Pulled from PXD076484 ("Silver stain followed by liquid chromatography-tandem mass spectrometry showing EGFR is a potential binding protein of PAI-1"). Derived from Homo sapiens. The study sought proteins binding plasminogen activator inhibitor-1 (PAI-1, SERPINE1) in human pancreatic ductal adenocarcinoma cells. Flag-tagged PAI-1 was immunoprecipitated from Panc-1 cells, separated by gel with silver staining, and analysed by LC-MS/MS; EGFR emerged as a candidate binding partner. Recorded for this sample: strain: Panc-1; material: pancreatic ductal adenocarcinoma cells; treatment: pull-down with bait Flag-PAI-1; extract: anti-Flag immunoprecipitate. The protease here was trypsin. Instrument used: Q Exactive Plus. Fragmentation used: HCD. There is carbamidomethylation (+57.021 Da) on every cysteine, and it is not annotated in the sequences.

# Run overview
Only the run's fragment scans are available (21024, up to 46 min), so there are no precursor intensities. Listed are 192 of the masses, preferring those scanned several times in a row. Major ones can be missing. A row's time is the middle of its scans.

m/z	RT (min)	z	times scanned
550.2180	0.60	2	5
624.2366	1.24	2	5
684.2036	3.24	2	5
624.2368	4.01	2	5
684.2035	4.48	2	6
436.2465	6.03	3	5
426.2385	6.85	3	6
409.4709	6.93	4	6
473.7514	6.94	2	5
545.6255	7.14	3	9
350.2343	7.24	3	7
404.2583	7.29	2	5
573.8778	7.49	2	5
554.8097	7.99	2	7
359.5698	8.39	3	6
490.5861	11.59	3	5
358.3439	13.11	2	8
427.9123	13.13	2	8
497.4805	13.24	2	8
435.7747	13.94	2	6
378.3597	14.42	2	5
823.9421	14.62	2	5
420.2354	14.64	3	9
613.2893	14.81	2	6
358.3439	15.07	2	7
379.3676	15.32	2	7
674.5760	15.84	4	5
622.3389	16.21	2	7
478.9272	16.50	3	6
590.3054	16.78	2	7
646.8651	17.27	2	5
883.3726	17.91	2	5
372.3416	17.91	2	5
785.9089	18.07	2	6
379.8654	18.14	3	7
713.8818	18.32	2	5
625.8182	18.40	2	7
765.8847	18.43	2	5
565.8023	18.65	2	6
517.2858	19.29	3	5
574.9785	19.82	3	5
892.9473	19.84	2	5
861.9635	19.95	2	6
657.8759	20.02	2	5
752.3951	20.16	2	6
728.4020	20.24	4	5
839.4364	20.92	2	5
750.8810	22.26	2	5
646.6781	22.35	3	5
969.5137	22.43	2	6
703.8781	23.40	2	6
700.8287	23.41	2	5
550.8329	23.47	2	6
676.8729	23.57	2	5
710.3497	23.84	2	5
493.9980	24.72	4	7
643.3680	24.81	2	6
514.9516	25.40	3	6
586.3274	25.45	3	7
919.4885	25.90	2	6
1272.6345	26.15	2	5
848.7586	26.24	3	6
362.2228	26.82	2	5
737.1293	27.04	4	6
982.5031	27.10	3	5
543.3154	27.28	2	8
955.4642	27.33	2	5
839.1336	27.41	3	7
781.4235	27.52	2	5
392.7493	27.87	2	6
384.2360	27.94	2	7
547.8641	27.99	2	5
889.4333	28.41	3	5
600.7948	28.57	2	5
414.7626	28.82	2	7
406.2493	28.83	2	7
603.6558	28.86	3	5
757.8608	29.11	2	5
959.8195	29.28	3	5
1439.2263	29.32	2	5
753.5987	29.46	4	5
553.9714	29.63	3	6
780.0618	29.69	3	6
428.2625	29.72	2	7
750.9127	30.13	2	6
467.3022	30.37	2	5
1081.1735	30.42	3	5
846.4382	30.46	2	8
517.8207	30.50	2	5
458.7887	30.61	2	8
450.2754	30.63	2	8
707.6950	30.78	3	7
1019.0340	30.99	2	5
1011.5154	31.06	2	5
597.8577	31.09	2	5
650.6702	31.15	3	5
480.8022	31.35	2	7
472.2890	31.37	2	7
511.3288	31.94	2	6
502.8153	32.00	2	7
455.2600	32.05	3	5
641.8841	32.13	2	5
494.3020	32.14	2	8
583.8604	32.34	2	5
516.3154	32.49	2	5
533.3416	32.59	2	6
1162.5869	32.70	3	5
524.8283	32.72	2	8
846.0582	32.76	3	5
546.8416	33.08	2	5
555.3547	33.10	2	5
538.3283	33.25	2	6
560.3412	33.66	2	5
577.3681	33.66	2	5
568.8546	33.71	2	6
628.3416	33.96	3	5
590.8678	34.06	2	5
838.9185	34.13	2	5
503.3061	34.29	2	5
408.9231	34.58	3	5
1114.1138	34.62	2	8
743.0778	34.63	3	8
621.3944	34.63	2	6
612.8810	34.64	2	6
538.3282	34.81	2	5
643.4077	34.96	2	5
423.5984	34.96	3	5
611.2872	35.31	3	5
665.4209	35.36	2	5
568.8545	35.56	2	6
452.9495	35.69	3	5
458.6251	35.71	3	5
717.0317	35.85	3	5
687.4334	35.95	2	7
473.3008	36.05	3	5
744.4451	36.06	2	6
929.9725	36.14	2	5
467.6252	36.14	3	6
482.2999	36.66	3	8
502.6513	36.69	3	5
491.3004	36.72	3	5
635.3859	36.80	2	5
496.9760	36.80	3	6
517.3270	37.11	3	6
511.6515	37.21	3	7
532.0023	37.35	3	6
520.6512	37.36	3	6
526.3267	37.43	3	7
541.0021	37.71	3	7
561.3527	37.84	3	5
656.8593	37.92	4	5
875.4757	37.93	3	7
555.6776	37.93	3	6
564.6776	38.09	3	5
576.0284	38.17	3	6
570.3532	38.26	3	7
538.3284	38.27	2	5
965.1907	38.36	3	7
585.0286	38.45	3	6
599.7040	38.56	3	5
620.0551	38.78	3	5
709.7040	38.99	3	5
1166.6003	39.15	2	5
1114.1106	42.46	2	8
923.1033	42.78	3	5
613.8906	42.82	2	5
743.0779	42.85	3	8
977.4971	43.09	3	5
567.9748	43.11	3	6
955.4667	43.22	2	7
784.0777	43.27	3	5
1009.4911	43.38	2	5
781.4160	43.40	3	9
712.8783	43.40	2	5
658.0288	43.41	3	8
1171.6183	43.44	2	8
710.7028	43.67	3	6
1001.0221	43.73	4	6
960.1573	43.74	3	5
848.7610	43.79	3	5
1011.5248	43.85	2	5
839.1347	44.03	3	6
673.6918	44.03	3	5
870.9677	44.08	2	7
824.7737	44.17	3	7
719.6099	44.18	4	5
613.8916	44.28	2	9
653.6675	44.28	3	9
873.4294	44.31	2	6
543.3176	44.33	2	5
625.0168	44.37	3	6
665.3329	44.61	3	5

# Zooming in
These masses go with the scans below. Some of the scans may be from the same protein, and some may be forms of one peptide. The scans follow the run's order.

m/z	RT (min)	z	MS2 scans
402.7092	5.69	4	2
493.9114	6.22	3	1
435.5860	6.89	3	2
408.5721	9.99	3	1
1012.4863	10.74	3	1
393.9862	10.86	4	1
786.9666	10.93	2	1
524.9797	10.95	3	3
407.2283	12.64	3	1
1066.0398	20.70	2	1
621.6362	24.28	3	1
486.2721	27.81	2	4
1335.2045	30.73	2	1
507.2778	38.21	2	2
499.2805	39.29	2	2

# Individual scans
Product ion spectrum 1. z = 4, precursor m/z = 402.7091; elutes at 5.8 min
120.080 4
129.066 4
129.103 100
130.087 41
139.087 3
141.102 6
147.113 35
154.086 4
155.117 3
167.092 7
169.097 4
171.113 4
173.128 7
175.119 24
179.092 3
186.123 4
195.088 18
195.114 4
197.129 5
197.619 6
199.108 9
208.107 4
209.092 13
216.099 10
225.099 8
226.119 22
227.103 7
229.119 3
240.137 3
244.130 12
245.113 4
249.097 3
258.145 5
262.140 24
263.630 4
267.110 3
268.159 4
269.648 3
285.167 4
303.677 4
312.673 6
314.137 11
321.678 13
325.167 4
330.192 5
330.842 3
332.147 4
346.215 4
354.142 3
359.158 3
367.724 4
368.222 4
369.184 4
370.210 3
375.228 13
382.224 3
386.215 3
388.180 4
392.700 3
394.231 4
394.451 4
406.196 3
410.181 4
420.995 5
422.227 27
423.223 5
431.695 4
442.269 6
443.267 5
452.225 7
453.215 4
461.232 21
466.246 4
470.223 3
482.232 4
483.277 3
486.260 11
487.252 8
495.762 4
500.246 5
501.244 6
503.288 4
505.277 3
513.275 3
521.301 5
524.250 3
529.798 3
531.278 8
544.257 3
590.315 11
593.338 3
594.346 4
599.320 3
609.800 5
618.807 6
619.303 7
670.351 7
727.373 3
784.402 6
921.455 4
Putative IDs:
* KDKDSIHGHSQLDK, probability 0.99
Source protein: OTU domain-containing protein 4 (OTUD4, Q01804)
Ion assignments: 147.113 -> y1 +K; 262.140 -> y2 +D; 375.228 -> y3 +L; 503.288 -> y4 +Q; 590.315 -> y5 +S; 727.373 -> y6 +H; 784.402 -> y7 +G; 392.700 -> y7^2; 921.455 -> y8 +H; 461.232 -> y8^2; 618.807 -> y11^2 +DSI; 244.130 -> b2 +KD; 487.252 -> b4 +KD; 369.184 -> b10^3; 129.103 -> y1-18; 130.087 -> y1-17; 245.113 -> y2-17; 486.260 -> y4-17; 452.225 -> y8-18^2; 609.800 -> y11-18^2; 226.119 -> b2-18; 227.103 -> b2-17; 470.223 -> b4-17; 501.244 -> b9-17^2; 332.147 -> HGH internal; 359.158 -> DKD internal; 410.181 -> GHSQ internal; 619.303 -> y11^2 13C

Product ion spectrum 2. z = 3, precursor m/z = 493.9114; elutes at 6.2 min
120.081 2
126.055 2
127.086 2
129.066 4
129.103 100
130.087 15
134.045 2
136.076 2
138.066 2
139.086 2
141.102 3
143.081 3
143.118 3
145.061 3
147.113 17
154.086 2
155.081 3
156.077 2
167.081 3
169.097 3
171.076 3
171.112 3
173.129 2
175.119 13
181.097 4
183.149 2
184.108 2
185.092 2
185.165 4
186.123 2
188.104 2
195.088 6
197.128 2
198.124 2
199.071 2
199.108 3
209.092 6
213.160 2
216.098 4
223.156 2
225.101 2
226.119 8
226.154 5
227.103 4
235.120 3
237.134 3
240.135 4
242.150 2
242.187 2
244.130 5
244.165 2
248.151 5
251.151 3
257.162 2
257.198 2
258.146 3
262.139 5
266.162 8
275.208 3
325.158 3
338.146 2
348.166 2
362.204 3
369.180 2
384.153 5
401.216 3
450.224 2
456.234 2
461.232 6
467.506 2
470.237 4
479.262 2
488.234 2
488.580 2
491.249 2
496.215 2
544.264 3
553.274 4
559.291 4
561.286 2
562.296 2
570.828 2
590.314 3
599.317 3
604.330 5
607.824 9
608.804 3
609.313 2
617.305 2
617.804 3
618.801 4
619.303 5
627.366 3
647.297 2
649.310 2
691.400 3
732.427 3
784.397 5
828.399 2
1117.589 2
Relative to scan 1, this peptide measures about 128.09 Da lighter. The peaks in common include scan 1's y1, y2, y5, y7, y8^2 and y11^2.
Putative IDs:
* DKDSIHGHSQLDK, probability 0.99
Source protein: OTU domain-containing protein 4 (OTUD4, Q01804)
Ion assignments: 147.113 -> y1 +K; 262.139 -> y2 +D; 590.314 -> y5 +SQL; 784.397 -> y7 +GH; 461.232 -> y8^2 +H; 561.286 -> y10^2 +SI; 618.801 -> y11^2 +D; 244.130 -> b2 +DK; 129.103 -> y1-18; 130.087 -> y1-17; 226.119 -> b2-18; 227.103 -> b2-17; 171.076 -> b3-18^2; 488.234 -> prec-17^3; 619.303 -> y11^2 13C
Probably co-isolated: HKPGGGDVKIESQK [z=3] - 266.162 -> b2; 362.204 -> y3; 491.249 -> y4; 604.330 -> y5; 649.310 -> b7; 732.427 -> y6; 1117.589 -> y11

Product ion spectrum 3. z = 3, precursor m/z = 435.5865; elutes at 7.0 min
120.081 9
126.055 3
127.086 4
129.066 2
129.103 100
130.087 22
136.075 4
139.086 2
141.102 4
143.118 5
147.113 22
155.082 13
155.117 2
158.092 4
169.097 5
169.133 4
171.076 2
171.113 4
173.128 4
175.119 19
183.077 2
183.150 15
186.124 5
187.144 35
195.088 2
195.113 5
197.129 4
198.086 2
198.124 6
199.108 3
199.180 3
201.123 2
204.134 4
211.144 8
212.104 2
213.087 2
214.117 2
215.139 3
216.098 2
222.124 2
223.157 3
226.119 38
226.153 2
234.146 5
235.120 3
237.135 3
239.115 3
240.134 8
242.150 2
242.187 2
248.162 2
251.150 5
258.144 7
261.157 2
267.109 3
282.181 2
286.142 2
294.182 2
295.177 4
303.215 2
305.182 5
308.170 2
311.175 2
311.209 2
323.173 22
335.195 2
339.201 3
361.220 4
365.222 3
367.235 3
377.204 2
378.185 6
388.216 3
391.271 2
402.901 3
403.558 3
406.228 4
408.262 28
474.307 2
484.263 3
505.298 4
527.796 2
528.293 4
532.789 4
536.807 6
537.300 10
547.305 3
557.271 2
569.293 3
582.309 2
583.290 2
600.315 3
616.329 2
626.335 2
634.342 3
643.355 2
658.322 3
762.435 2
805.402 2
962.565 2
Putative IDs:
* TIQSLKEKTEK, probability 0.99
Source protein: OTU domain-containing protein 4 (OTUD4, Q01804)
Ion assignments: 147.113 -> y1 +K; 377.204 -> y3 +TE; 505.298 -> y4 +K; 634.342 -> y5 +E; 762.435 -> y6 +K; 962.565 -> y8 +SL; 215.139 -> b2 +TI; 129.103 -> y1-18; 130.087 -> y1-17; 258.144 -> y2-18; 616.329 -> y5-18; 536.807 -> y9-18^2; 537.300 -> y9-17^2; 197.129 -> b2-18; 187.144 -> a2

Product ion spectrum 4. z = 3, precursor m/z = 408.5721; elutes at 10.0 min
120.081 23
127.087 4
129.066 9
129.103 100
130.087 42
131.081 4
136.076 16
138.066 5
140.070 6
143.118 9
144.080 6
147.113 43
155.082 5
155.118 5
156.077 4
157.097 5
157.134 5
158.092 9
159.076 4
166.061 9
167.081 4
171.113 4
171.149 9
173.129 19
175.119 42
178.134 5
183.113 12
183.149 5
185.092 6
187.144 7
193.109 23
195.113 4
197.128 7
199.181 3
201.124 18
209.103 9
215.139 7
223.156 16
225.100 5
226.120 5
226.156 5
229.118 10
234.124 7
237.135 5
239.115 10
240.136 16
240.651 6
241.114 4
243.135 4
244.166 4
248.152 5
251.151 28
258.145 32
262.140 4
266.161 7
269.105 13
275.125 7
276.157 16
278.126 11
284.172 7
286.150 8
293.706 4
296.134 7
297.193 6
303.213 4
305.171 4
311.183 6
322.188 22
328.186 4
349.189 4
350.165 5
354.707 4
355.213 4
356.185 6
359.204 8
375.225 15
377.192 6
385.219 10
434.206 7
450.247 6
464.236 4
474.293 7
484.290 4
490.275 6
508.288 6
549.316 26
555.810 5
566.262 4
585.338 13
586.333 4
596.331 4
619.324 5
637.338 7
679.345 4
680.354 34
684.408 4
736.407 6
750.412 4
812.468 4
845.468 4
Putative IDs:
* LHKELEVVEK, probability 0.99
Source protein: Microtubule cross-linking factor 2 (MTCL2, O94964)
Ion assignments: 147.113 -> y1 +K; 276.157 -> y2 +E; 375.225 -> y3 +V; 474.293 -> y4 +V; 845.468 -> y7 +ELE; 555.810 -> y9^2 +HK; 251.151 -> b2 +LH; 508.288 -> b4 +KE; 750.412 -> b6 +LE; 129.103 -> y1-18; 130.087 -> y1-17; 258.145 -> y2-18; 490.275 -> b4-18; 223.156 -> a2; 328.186 -> EVV internal

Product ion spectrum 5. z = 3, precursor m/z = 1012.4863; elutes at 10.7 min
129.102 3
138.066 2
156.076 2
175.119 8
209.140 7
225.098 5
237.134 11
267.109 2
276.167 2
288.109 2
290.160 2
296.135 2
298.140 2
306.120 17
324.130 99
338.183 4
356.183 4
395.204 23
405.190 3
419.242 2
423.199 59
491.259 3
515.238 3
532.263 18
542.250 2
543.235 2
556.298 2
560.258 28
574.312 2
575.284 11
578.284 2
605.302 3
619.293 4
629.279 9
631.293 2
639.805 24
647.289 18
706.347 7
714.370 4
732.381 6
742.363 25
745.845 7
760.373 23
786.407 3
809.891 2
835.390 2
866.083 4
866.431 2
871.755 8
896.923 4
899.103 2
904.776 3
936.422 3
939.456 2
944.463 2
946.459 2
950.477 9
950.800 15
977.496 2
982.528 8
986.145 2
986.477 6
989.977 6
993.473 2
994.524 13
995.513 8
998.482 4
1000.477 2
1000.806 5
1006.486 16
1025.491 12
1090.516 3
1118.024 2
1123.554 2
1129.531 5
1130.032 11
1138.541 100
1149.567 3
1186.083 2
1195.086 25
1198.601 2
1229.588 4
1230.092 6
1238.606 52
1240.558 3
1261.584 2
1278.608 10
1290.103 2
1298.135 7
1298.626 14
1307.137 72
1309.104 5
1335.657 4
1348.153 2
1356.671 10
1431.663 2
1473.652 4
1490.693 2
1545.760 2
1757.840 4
Putative IDs:
* GEHVHSLPEASVSSKPDEGRTEQSSQTR, probability 0.99
Source protein: OTU domain-containing protein 4 (OTUD4, Q01804)
Ion assignments: 175.119 -> y1 +R; 276.167 -> y2 +T; 491.259 -> y4 +SQ; 578.284 -> y5 +S; 706.347 -> y6 +Q; 835.390 -> y7 +E; 1149.567 -> y10 +GRT; 575.284 -> y10^2; 1278.608 -> y11 +E; 639.805 -> y11^2; 1490.693 -> y13 +PD; 745.845 -> y13^2; 809.891 -> y14^2 +K; 896.923 -> y16^2 +SS; 946.459 -> y17^2 +V; 989.977 -> y18^2 +S; 1025.491 -> y19^2 +A; 1138.541 -> y21^2 +PE; 1195.086 -> y22^2 +L; 1238.606 -> y23^2 +S; 1307.137 -> y24^2 +H; 1356.671 -> y25^2 +V; 904.776 -> y25^3; 993.473 -> y27^3 +EH; 324.130 -> b3 +GEH; 423.199 -> b4 +V; 560.258 -> b5 +H; 647.289 -> b6 +S; 760.373 -> b7 +L; 986.477 -> b9 +PE; 1545.760 -> b15; 1757.840 -> b17 +PD; 1229.588 -> b23^2; 1261.584 -> y11-17; 631.293 -> y11-17^2; 1473.652 -> y13-17; 1129.531 -> y21-18^2; 1130.032 -> y21-17^2; 1186.083 -> y22-18^2; 1230.092 -> y23-17^2; 1298.135 -> y24-18^2; 1298.626 -> y24-17^2; 1348.153 -> y25-17^2; 306.120 -> b3-18; 405.190 -> b4-18; 542.250 -> b5-18; 629.279 -> b6-18; 742.363 -> b7-18; 296.135 -> a3; 395.204 -> a4; 532.263 -> a5; 619.293 -> a6; 732.381 -> a7; 1006.486 -> prec-18^3; 209.140 -> HV-28 internal; 225.098 -> HS internal; 237.134 -> HV internal; 267.109 -> EH internal; 298.140 -> PEA internal; 338.183 -> HSL internal

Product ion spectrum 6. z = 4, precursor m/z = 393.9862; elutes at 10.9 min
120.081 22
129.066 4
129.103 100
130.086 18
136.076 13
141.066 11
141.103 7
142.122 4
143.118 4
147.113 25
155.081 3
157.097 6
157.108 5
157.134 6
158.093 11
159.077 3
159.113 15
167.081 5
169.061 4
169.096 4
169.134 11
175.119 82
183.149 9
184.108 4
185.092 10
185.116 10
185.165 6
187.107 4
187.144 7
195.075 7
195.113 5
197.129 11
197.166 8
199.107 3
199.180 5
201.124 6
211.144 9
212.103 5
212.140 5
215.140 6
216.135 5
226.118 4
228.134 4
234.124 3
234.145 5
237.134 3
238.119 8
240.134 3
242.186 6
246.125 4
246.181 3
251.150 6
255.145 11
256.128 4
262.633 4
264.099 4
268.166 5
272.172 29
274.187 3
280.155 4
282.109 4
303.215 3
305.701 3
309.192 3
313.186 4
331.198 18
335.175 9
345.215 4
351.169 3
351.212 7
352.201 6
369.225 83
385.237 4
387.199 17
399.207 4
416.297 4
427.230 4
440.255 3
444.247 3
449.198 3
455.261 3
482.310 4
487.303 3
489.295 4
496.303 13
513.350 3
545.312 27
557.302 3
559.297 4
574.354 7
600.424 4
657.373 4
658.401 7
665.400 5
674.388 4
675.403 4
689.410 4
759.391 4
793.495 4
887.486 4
Putative IDs:
* NPSKPIKAPSALPPR, probability 0.90
Source protein: OTU domain-containing protein 4 (OTUD4, Q01804)
Ion assignments: 175.119 -> y1 +R; 272.172 -> y2 +P; 369.225 -> y3 +P; 185.116 -> y3^2; 482.310 -> y4 +L; 212.103 -> b2 +NP; 427.230 -> b4 +SK; 157.108 -> y1-18; 158.093 -> y1-17; 255.145 -> y2-17; 351.212 -> y3-18; 352.201 -> y3-17; 195.075 -> b2-17; 282.109 -> b3-17; 184.108 -> a2; 238.119 -> APS-18 internal; 256.128 -> APS internal; 313.186 -> PSK internal

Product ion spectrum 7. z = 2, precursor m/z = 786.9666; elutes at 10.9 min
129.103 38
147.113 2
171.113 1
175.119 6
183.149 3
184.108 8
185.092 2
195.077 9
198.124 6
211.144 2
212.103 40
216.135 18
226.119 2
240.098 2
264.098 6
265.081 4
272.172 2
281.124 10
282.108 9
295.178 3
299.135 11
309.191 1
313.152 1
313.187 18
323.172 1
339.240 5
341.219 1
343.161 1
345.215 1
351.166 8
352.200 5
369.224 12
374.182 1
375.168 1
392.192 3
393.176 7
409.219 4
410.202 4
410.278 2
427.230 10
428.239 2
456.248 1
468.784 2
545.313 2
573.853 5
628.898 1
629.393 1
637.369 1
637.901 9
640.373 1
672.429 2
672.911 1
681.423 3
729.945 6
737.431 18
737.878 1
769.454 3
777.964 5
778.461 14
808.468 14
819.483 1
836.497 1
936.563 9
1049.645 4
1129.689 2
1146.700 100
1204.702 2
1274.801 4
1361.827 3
Same neutral mass as scan 6, in a different charge state and at about the same time. Recurring here: that scan's b2, b4, y1, y2 and y3.
Putative IDs:
* NPSKPIKAPSALPPR, probability 0.99
Source protein: OTU domain-containing protein 4 (OTUD4, Q01804)
Ion assignments: 175.119 -> y1 +R; 272.172 -> y2 +P; 369.224 -> y3 +P; 640.373 -> y6 +SAL; 737.431 -> y7 +P; 808.468 -> y8 +A; 936.563 -> y9 +K; 468.784 -> y9^2; 1049.645 -> y10 +I; 1146.700 -> y11 +P; 573.853 -> y11^2; 1274.801 -> y12 +K; 637.901 -> y12^2; 1361.827 -> y13 +S; 681.423 -> y13^2; 729.945 -> y14^2 +P; 212.103 -> b2 +NP; 299.135 -> b3 +S; 427.230 -> b4 +K; 637.369 -> b6 +PI; 836.497 -> b8 +KA; 1204.702 -> b12; 352.200 -> y3-17; 628.898 -> y12-18^2; 629.393 -> y12-17^2; 195.077 -> b2-17; 281.124 -> b3-18; 282.108 -> b3-17; 409.219 -> b4-18; 410.202 -> b4-17; 184.108 -> a2; 777.964 -> prec-18^2; 183.149 -> PI-28 internal; 185.092 -> PS internal; 198.124 -> SK-18 internal; 211.144 -> PI internal; 216.135 -> SK internal; 295.178 -> PSK-18 internal; 313.187 -> PSK internal; 339.240 -> KPI internal; 410.278 -> PIKA internal

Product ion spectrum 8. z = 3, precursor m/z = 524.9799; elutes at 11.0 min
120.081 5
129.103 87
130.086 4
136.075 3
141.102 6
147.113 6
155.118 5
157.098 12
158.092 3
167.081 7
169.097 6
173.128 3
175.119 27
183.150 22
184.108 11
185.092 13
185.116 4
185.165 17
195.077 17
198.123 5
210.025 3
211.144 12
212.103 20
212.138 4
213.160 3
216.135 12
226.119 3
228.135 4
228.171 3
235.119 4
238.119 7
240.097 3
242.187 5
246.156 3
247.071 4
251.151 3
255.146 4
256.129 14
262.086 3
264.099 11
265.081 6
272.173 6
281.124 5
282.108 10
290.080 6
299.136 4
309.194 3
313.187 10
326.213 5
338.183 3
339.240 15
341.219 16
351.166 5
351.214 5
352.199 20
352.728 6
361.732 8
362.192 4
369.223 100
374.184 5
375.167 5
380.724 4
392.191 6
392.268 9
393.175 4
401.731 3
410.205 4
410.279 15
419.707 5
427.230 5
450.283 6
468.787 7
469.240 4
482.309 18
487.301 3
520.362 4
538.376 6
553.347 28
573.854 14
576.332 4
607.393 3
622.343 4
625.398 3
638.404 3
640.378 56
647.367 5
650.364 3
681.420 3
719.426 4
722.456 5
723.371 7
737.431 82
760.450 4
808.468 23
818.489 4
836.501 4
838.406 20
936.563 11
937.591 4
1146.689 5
Same neutral mass as scan 7, in a different charge state and at about the same time. Shared peaks include that scan's y3, y6, y7, y8, y9, y9^2, y11^2 and y13^2.
Putative IDs:
* NPSKPIKAPSALPPR, probability 0.99
Source protein: OTU domain-containing protein 4 (OTUD4, Q01804)
Ion assignments: 175.119 -> y1 +R; 272.173 -> y2 +P; 369.223 -> y3 +P; 185.116 -> y3^2; 482.309 -> y4 +L; 553.347 -> y5 +A; 640.378 -> y6 +S; 737.431 -> y7 +P; 808.468 -> y8 +A; 936.563 -> y9 +K; 468.787 -> y9^2; 573.854 -> y11^2 +PI; 681.420 -> y13^2 +SK; 212.103 -> b2 +NP; 299.136 -> b3 +S; 427.230 -> b4 +K; 836.501 -> b8; 158.092 -> y1-17; 255.146 -> y2-17; 351.214 -> y3-18; 352.199 -> y3-17; 719.426 -> y7-18; 195.077 -> b2-17; 281.124 -> b3-18; 282.108 -> b3-17; 410.205 -> b4-17; 818.489 -> b8-18; 184.108 -> a2; 141.102 -> AP-28 internal; 157.098 -> PS-28 internal; 167.081 -> PS-18 internal; 169.097 -> AP internal; 183.150 -> PI-28 internal; 185.092 -> PS internal; 198.123 -> SK-18 internal; 211.144 -> PI internal; 216.135 -> SK internal; 238.119 -> APS-18 internal; 242.187 -> IK internal; 256.129 -> APS internal; 313.187 -> PSK internal; 339.240 -> KPI internal; 410.279 -> PIKA internal

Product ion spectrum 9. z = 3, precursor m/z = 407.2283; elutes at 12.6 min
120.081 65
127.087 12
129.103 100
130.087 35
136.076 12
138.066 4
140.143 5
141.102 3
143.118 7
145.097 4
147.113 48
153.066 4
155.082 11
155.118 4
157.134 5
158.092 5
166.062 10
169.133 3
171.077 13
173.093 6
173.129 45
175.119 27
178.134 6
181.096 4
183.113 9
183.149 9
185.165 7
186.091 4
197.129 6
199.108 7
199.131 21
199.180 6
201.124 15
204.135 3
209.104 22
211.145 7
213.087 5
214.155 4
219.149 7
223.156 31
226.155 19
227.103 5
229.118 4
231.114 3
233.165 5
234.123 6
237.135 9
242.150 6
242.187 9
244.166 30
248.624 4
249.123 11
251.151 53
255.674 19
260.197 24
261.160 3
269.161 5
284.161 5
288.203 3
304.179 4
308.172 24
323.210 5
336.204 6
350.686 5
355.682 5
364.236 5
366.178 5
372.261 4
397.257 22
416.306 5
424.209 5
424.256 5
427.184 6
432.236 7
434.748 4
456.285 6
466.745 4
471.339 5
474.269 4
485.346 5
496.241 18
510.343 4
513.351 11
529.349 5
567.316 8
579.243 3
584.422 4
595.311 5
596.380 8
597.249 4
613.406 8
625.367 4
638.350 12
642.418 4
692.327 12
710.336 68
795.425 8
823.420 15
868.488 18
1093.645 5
Putative IDs:
* TFSRMSLLHK, probability 0.60
* TFSRMSLHLK, probability 0.05
Source protein: Zinc finger protein SNAI1 (SNAI1, O95863) (or a close relative), if the peptide is right
Ion assignments, taking the likeliest candidate: 147.113 -> y1 +K; 397.257 -> y3 +LH; 199.131 -> y3^2; 510.343 -> y4 +L; 255.674 -> y4^2; 249.123 -> b2 +TF; 710.336 -> b6; 823.420 -> b7 +L; 129.103 -> y1-18; 130.087 -> y1-17; 231.114 -> b2-18; 692.327 -> b6-18; 795.425 -> a7; 364.236 -> LLH internal; 120.081 -> Imm-F

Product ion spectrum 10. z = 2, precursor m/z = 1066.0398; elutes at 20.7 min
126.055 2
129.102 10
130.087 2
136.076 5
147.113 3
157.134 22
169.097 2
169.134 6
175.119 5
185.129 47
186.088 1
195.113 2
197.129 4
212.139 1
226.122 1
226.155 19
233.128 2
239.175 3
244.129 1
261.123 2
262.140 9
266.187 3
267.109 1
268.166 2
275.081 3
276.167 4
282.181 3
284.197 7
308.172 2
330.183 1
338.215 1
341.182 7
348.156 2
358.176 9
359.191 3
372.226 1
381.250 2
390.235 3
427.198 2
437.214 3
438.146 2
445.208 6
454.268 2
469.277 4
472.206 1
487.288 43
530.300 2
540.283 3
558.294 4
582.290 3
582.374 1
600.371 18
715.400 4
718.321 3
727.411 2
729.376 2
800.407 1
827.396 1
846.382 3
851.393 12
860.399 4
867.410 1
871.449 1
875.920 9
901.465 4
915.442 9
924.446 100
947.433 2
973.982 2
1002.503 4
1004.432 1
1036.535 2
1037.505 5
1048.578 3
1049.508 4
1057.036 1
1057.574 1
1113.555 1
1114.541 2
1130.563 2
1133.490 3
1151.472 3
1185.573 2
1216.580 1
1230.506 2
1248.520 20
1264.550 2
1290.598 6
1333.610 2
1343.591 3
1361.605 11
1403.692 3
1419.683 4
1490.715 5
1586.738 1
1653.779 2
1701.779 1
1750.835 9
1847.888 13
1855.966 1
Putative IDs:
* AIVPPYSLCQTGEDLPKDK, probability 0.99
Source protein: OTU domain-containing protein 4 (OTUD4, Q01804)
Ion assignments: 147.113 -> y1 +K; 262.140 -> y2 +D; 390.235 -> y3 +K; 487.288 -> y4 +P; 600.371 -> y5 +L; 715.400 -> y6 +D; 901.465 -> y8 +GE; 1002.503 -> y9 +T; 1130.563 -> y10 +Q; 1290.598 -> y11 +C; 1403.692 -> y12 +L; 1490.715 -> y13 +S; 1653.779 -> y14 +Y; 827.396 -> y14^2; 1750.835 -> y15 +P; 875.920 -> y15^2; 1847.888 -> y16 +P; 924.446 -> y16^2; 973.982 -> y17^2 +V; 185.129 -> b2 +AI; 284.197 -> b3 +V; 381.250 -> b4 +P; 129.102 -> y1-18; 130.087 -> y1-17; 244.129 -> y2-18; 372.226 -> y3-18; 469.277 -> y4-18; 867.410 -> y15-17^2; 915.442 -> y16-18^2; 266.187 -> b3-18; 157.134 -> a2; 1057.036 -> prec-18^2; 169.134 -> VP-28 internal; 195.113 -> PP internal; 197.129 -> VP internal; 226.155 -> PK internal; 233.128 -> PY-28 internal; 261.123 -> PY internal; 341.182 -> PKD internal; 348.156 -> PYS internal; 358.176 -> PPY internal; 445.208 -> PPYS internal; 454.268 -> DLPK internal; 558.294 -> PPYSL internal; 718.321 -> PPYSLC internal; 136.076 -> Imm-Y

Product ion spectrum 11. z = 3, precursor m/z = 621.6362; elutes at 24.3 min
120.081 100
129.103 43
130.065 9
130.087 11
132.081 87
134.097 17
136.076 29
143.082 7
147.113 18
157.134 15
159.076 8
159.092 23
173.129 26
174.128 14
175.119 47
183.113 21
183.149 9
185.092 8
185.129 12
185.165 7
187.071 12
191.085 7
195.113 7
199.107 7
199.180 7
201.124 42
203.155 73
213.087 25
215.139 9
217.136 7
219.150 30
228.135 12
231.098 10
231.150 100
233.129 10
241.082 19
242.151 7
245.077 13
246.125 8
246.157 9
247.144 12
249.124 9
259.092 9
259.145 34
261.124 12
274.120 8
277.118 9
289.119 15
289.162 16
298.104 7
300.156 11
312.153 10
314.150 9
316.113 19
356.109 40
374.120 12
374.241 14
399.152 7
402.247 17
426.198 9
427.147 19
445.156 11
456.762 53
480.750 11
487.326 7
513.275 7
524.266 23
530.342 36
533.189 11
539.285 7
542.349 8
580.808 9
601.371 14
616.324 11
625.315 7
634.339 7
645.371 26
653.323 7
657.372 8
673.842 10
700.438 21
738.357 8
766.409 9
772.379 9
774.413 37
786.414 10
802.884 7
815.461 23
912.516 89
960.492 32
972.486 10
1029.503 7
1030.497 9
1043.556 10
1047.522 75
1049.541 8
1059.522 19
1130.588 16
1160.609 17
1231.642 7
Putative IDs: unknown
Part of the spectrum fits: ISMPDVNLNLK [z=2] - 147.113 -> y1; 201.124 -> b2; 374.241 -> y3; 487.326 -> y4; 601.371 -> y5; 700.438 -> y6; 815.461 -> y7; 912.516 -> y8; 1043.556 -> y9; 1130.588 -> y10

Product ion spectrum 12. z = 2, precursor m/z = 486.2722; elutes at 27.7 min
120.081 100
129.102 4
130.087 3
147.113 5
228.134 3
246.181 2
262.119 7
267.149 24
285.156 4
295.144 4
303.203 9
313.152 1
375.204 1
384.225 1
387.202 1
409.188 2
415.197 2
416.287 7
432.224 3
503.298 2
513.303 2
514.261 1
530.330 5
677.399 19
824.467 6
Putative IDs:
* FFFNLGVK, probability 0.99
Source protein: OTU domain-containing protein 4 (OTUD4, Q01804)
Ion assignments: 147.113 -> y1 +K; 246.181 -> y2 +V; 303.203 -> y3 +G; 416.287 -> y4 +L; 530.330 -> y5 +N; 677.399 -> y6 +F; 824.467 -> y7 +F; 295.144 -> b2 +FF; 129.102 -> y1-18; 130.087 -> y1-17; 513.303 -> y5-17; 267.149 -> a2; 228.134 -> NL internal; 262.119 -> FN internal; 285.156 -> NLG internal; 375.204 -> FNL internal; 384.225 -> NLGV internal; 409.188 -> FFN internal; 432.224 -> FNLG internal; 120.081 -> Imm-F

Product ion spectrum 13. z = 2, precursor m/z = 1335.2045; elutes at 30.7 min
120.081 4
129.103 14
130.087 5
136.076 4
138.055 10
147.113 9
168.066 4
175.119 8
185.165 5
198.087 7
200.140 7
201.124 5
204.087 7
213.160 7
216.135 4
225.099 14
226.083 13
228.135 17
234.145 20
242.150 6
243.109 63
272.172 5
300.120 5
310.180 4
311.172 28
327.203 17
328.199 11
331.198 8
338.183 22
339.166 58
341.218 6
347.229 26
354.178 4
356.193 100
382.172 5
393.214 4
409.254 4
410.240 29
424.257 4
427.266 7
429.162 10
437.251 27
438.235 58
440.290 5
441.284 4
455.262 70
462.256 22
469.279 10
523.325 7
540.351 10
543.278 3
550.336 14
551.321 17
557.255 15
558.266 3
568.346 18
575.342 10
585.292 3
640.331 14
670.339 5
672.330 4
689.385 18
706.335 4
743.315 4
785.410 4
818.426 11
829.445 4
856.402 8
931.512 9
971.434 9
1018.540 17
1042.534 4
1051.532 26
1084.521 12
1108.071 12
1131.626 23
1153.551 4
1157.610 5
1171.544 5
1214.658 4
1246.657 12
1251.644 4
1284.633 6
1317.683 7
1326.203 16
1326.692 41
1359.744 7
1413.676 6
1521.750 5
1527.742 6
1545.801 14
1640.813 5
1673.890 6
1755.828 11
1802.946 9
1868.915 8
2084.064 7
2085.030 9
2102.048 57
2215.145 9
Putative IDs:
* QNIVLPSDEKGELDLSLENLDLSK, probability 0.99
Source protein: OTU domain-containing protein 4 (OTUD4, Q01804)
Ion assignments: 147.113 -> y1 +K; 234.145 -> y2 +S; 347.229 -> y3 +L; 462.256 -> y4 +D; 575.342 -> y5 +L; 689.385 -> y6 +N; 818.426 -> y7 +E; 931.512 -> y8 +L; 1018.540 -> y9 +S; 1131.626 -> y10 +L; 1246.657 -> y11 +D; 1359.744 -> y12 +L; 1545.801 -> y14 +GE; 1673.890 -> y15 +K; 1802.946 -> y16 +E; 2102.048 -> y19 +PSD; 1051.532 -> y19^2; 2215.145 -> y20 +L; 1108.071 -> y20^2; 1157.610 -> y21^2 +V; 243.109 -> b2 +QN; 356.193 -> b3 +I; 455.262 -> b4 +V; 568.346 -> b5 +L; 129.103 -> y1-18; 130.087 -> y1-17; 216.135 -> y2-18; 2085.030 -> y19-17; 1042.534 -> y19-18^2; 225.099 -> b2-18; 226.083 -> b2-17; 338.183 -> b3-18; 339.166 -> b3-17; 437.251 -> b4-18; 438.235 -> b4-17; 550.336 -> b5-18; 551.321 -> b5-17; 1521.750 -> b14-17; 328.199 -> a3; 427.266 -> a4; 540.351 -> a5; 1326.203 -> prec-18^2; 1326.692 -> prec-17^2; 185.165 -> IV-28 internal; 200.140 -> NI-28 internal; 201.124 -> LS internal; 213.160 -> IV internal; 228.135 -> NI internal; 300.120 -> PSD internal; 327.203 -> NIV internal; 429.162 -> PSDE internal; 440.290 -> NIVL internal; 557.255 -> PSDEK internal

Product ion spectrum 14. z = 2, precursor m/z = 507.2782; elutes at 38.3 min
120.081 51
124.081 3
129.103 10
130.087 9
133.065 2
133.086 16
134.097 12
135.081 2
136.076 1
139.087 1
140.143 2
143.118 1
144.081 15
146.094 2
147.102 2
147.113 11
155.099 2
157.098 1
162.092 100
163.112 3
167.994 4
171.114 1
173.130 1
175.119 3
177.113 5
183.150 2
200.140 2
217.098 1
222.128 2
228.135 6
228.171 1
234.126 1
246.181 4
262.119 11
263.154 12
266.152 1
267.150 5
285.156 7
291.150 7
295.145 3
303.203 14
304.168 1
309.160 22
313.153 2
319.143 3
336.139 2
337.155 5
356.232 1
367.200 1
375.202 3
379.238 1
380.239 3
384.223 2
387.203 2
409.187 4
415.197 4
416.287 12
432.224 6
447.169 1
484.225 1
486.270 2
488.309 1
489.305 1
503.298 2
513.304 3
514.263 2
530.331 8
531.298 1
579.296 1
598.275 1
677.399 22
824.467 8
Against scan 12, the neutral mass is about 42.01 Da heavier. Recurring here: scan 12's y1, y2, y3, y4, y5, y6 and y7. Moved by the same mass: that scan's b2 to 337.155.
Putative IDs:
* [Acetyl]-FFFNLGVK, probability 0.90
Source protein: OTU domain-containing protein 4 (OTUD4, Q01804)
Ion assignments: 147.113 -> y1 +K; 246.181 -> y2 +V; 303.203 -> y3 +G; 416.287 -> y4 +L; 530.331 -> y5 +N; 677.399 -> y6 +F; 824.467 -> y7 +F; 337.155 -> b2 +[Acetyl]-FF; 484.225 -> b3 +F; 129.103 -> y1-18; 130.087 -> y1-17; 228.171 -> y2-18; 513.304 -> y5-17; 319.143 -> b2-18; 162.092 -> a1; 309.160 -> a2; 143.118 -> LG-28 internal; 157.098 -> GV internal; 171.114 -> LG internal; 200.140 -> NL-28 internal; 228.135 -> NL internal; 234.126 -> FN-28 internal; 262.119 -> FN internal; 267.150 -> FF-28 internal; 285.156 -> NLG internal; 295.145 -> FF internal; 375.202 -> FNL internal; 384.223 -> NLGV internal; 409.187 -> FFN internal; 432.224 -> FNLG internal; 120.081 -> Imm-F

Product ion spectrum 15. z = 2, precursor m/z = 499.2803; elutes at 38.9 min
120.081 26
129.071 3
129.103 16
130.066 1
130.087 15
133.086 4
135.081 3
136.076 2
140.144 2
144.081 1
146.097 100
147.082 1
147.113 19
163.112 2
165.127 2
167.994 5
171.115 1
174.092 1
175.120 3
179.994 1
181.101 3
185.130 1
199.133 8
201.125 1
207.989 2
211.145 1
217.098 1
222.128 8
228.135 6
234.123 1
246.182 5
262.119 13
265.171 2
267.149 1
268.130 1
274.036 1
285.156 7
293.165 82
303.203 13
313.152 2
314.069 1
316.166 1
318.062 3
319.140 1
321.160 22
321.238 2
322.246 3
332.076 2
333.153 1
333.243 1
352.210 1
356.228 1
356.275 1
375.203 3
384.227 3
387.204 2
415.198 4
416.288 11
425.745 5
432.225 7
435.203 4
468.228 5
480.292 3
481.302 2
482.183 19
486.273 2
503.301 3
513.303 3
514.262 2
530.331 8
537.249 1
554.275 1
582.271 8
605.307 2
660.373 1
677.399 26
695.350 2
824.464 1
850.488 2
Relative to scan 12, the neutral mass is about 26.02 Da heavier. The peaks in common include scan 12's y1, y2, y3, y4, y5, y6 and y7. Shifted by that mass: scan 12's b2 to 321.160.
Putative IDs:
* [Delta:H(2)C(2)]-FFFNLGVK, probability 0.85
Source protein: OTU domain-containing protein 4 (OTUD4, Q01804)
Ion assignments: 147.113 -> y1 +K; 246.182 -> y2 +V; 303.203 -> y3 +G; 416.288 -> y4 +L; 530.331 -> y5 +N; 677.399 -> y6 +F; 824.464 -> y7 +F; 174.092 -> b1 +[Delta:H(2)C(2)]-F; 321.160 -> b2 +F; 468.228 -> b3 +F; 582.271 -> b4 +N; 695.350 -> b5 +L; 129.103 -> y1-18; 130.087 -> y1-17; 513.303 -> y5-17; 660.373 -> y6-17; 146.097 -> a1; 293.165 -> a2; 554.275 -> a4; 171.115 -> LG internal; 228.135 -> NL internal; 234.123 -> FN-28 internal; 262.119 -> FN internal; 285.156 -> NLG internal; 375.203 -> FNL internal; 384.227 -> NLGV internal; 432.225 -> FNLG internal; 120.081 -> Imm-F

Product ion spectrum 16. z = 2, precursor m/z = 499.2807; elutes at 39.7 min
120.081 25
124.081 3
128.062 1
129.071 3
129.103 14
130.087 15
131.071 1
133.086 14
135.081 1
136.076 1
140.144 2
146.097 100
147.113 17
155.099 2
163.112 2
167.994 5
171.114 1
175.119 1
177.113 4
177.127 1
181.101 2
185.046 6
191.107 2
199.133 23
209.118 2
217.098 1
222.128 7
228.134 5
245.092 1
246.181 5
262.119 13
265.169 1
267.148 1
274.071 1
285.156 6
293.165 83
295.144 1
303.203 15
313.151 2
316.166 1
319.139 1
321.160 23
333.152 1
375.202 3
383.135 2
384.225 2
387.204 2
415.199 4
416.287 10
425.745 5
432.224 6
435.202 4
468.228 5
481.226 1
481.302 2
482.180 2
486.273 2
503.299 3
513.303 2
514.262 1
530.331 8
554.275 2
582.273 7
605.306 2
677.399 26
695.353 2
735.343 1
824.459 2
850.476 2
Putative IDs: unassigned

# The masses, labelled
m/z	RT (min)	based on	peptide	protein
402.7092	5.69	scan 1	KDKDSIHGHSQLDK	OTUD4
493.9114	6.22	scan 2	DKDSIHGHSQLDK	OTUD4
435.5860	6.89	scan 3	TIQSLKEKTEK	OTUD4
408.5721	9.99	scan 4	LHKELEVVEK	MTCL2
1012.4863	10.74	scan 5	GEHVHSLPEASVSSKPDEGRTEQSSQTR	OTUD4
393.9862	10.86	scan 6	NPSKPIKAPSALPPR	OTUD4
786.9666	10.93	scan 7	NPSKPIKAPSALPPR	OTUD4
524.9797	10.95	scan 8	NPSKPIKAPSALPPR	OTUD4
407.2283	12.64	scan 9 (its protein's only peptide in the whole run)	TFSRMSLLHK (uncertain)	SNAI1 (or a close relative), if the peptide is right (rests on one peptide)
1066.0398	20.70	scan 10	AIVPPYSLCQTGEDLPKDK	OTUD4
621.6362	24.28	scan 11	unknown	-
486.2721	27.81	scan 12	FFFNLGVK	OTUD4
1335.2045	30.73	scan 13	QNIVLPSDEKGELDLSLENLDLSK	OTUD4
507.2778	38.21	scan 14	[Acetyl]-FFFNLGVK	OTUD4
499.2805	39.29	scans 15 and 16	[Delta:H(2)C(2)]-FFFNLGVK	OTUD4

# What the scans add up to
- Scans 1, 2, 3, 5, 6, 7, 8, 10, 12, 13, 14 and 15: 8 peptides of OTU domain-containing protein 4 (OTUD4, Q01804). These scans cover residues 366-380, 513-526, 678-696, 701-708, 878-901, 917-944 and 984-994 of its 1114 residues.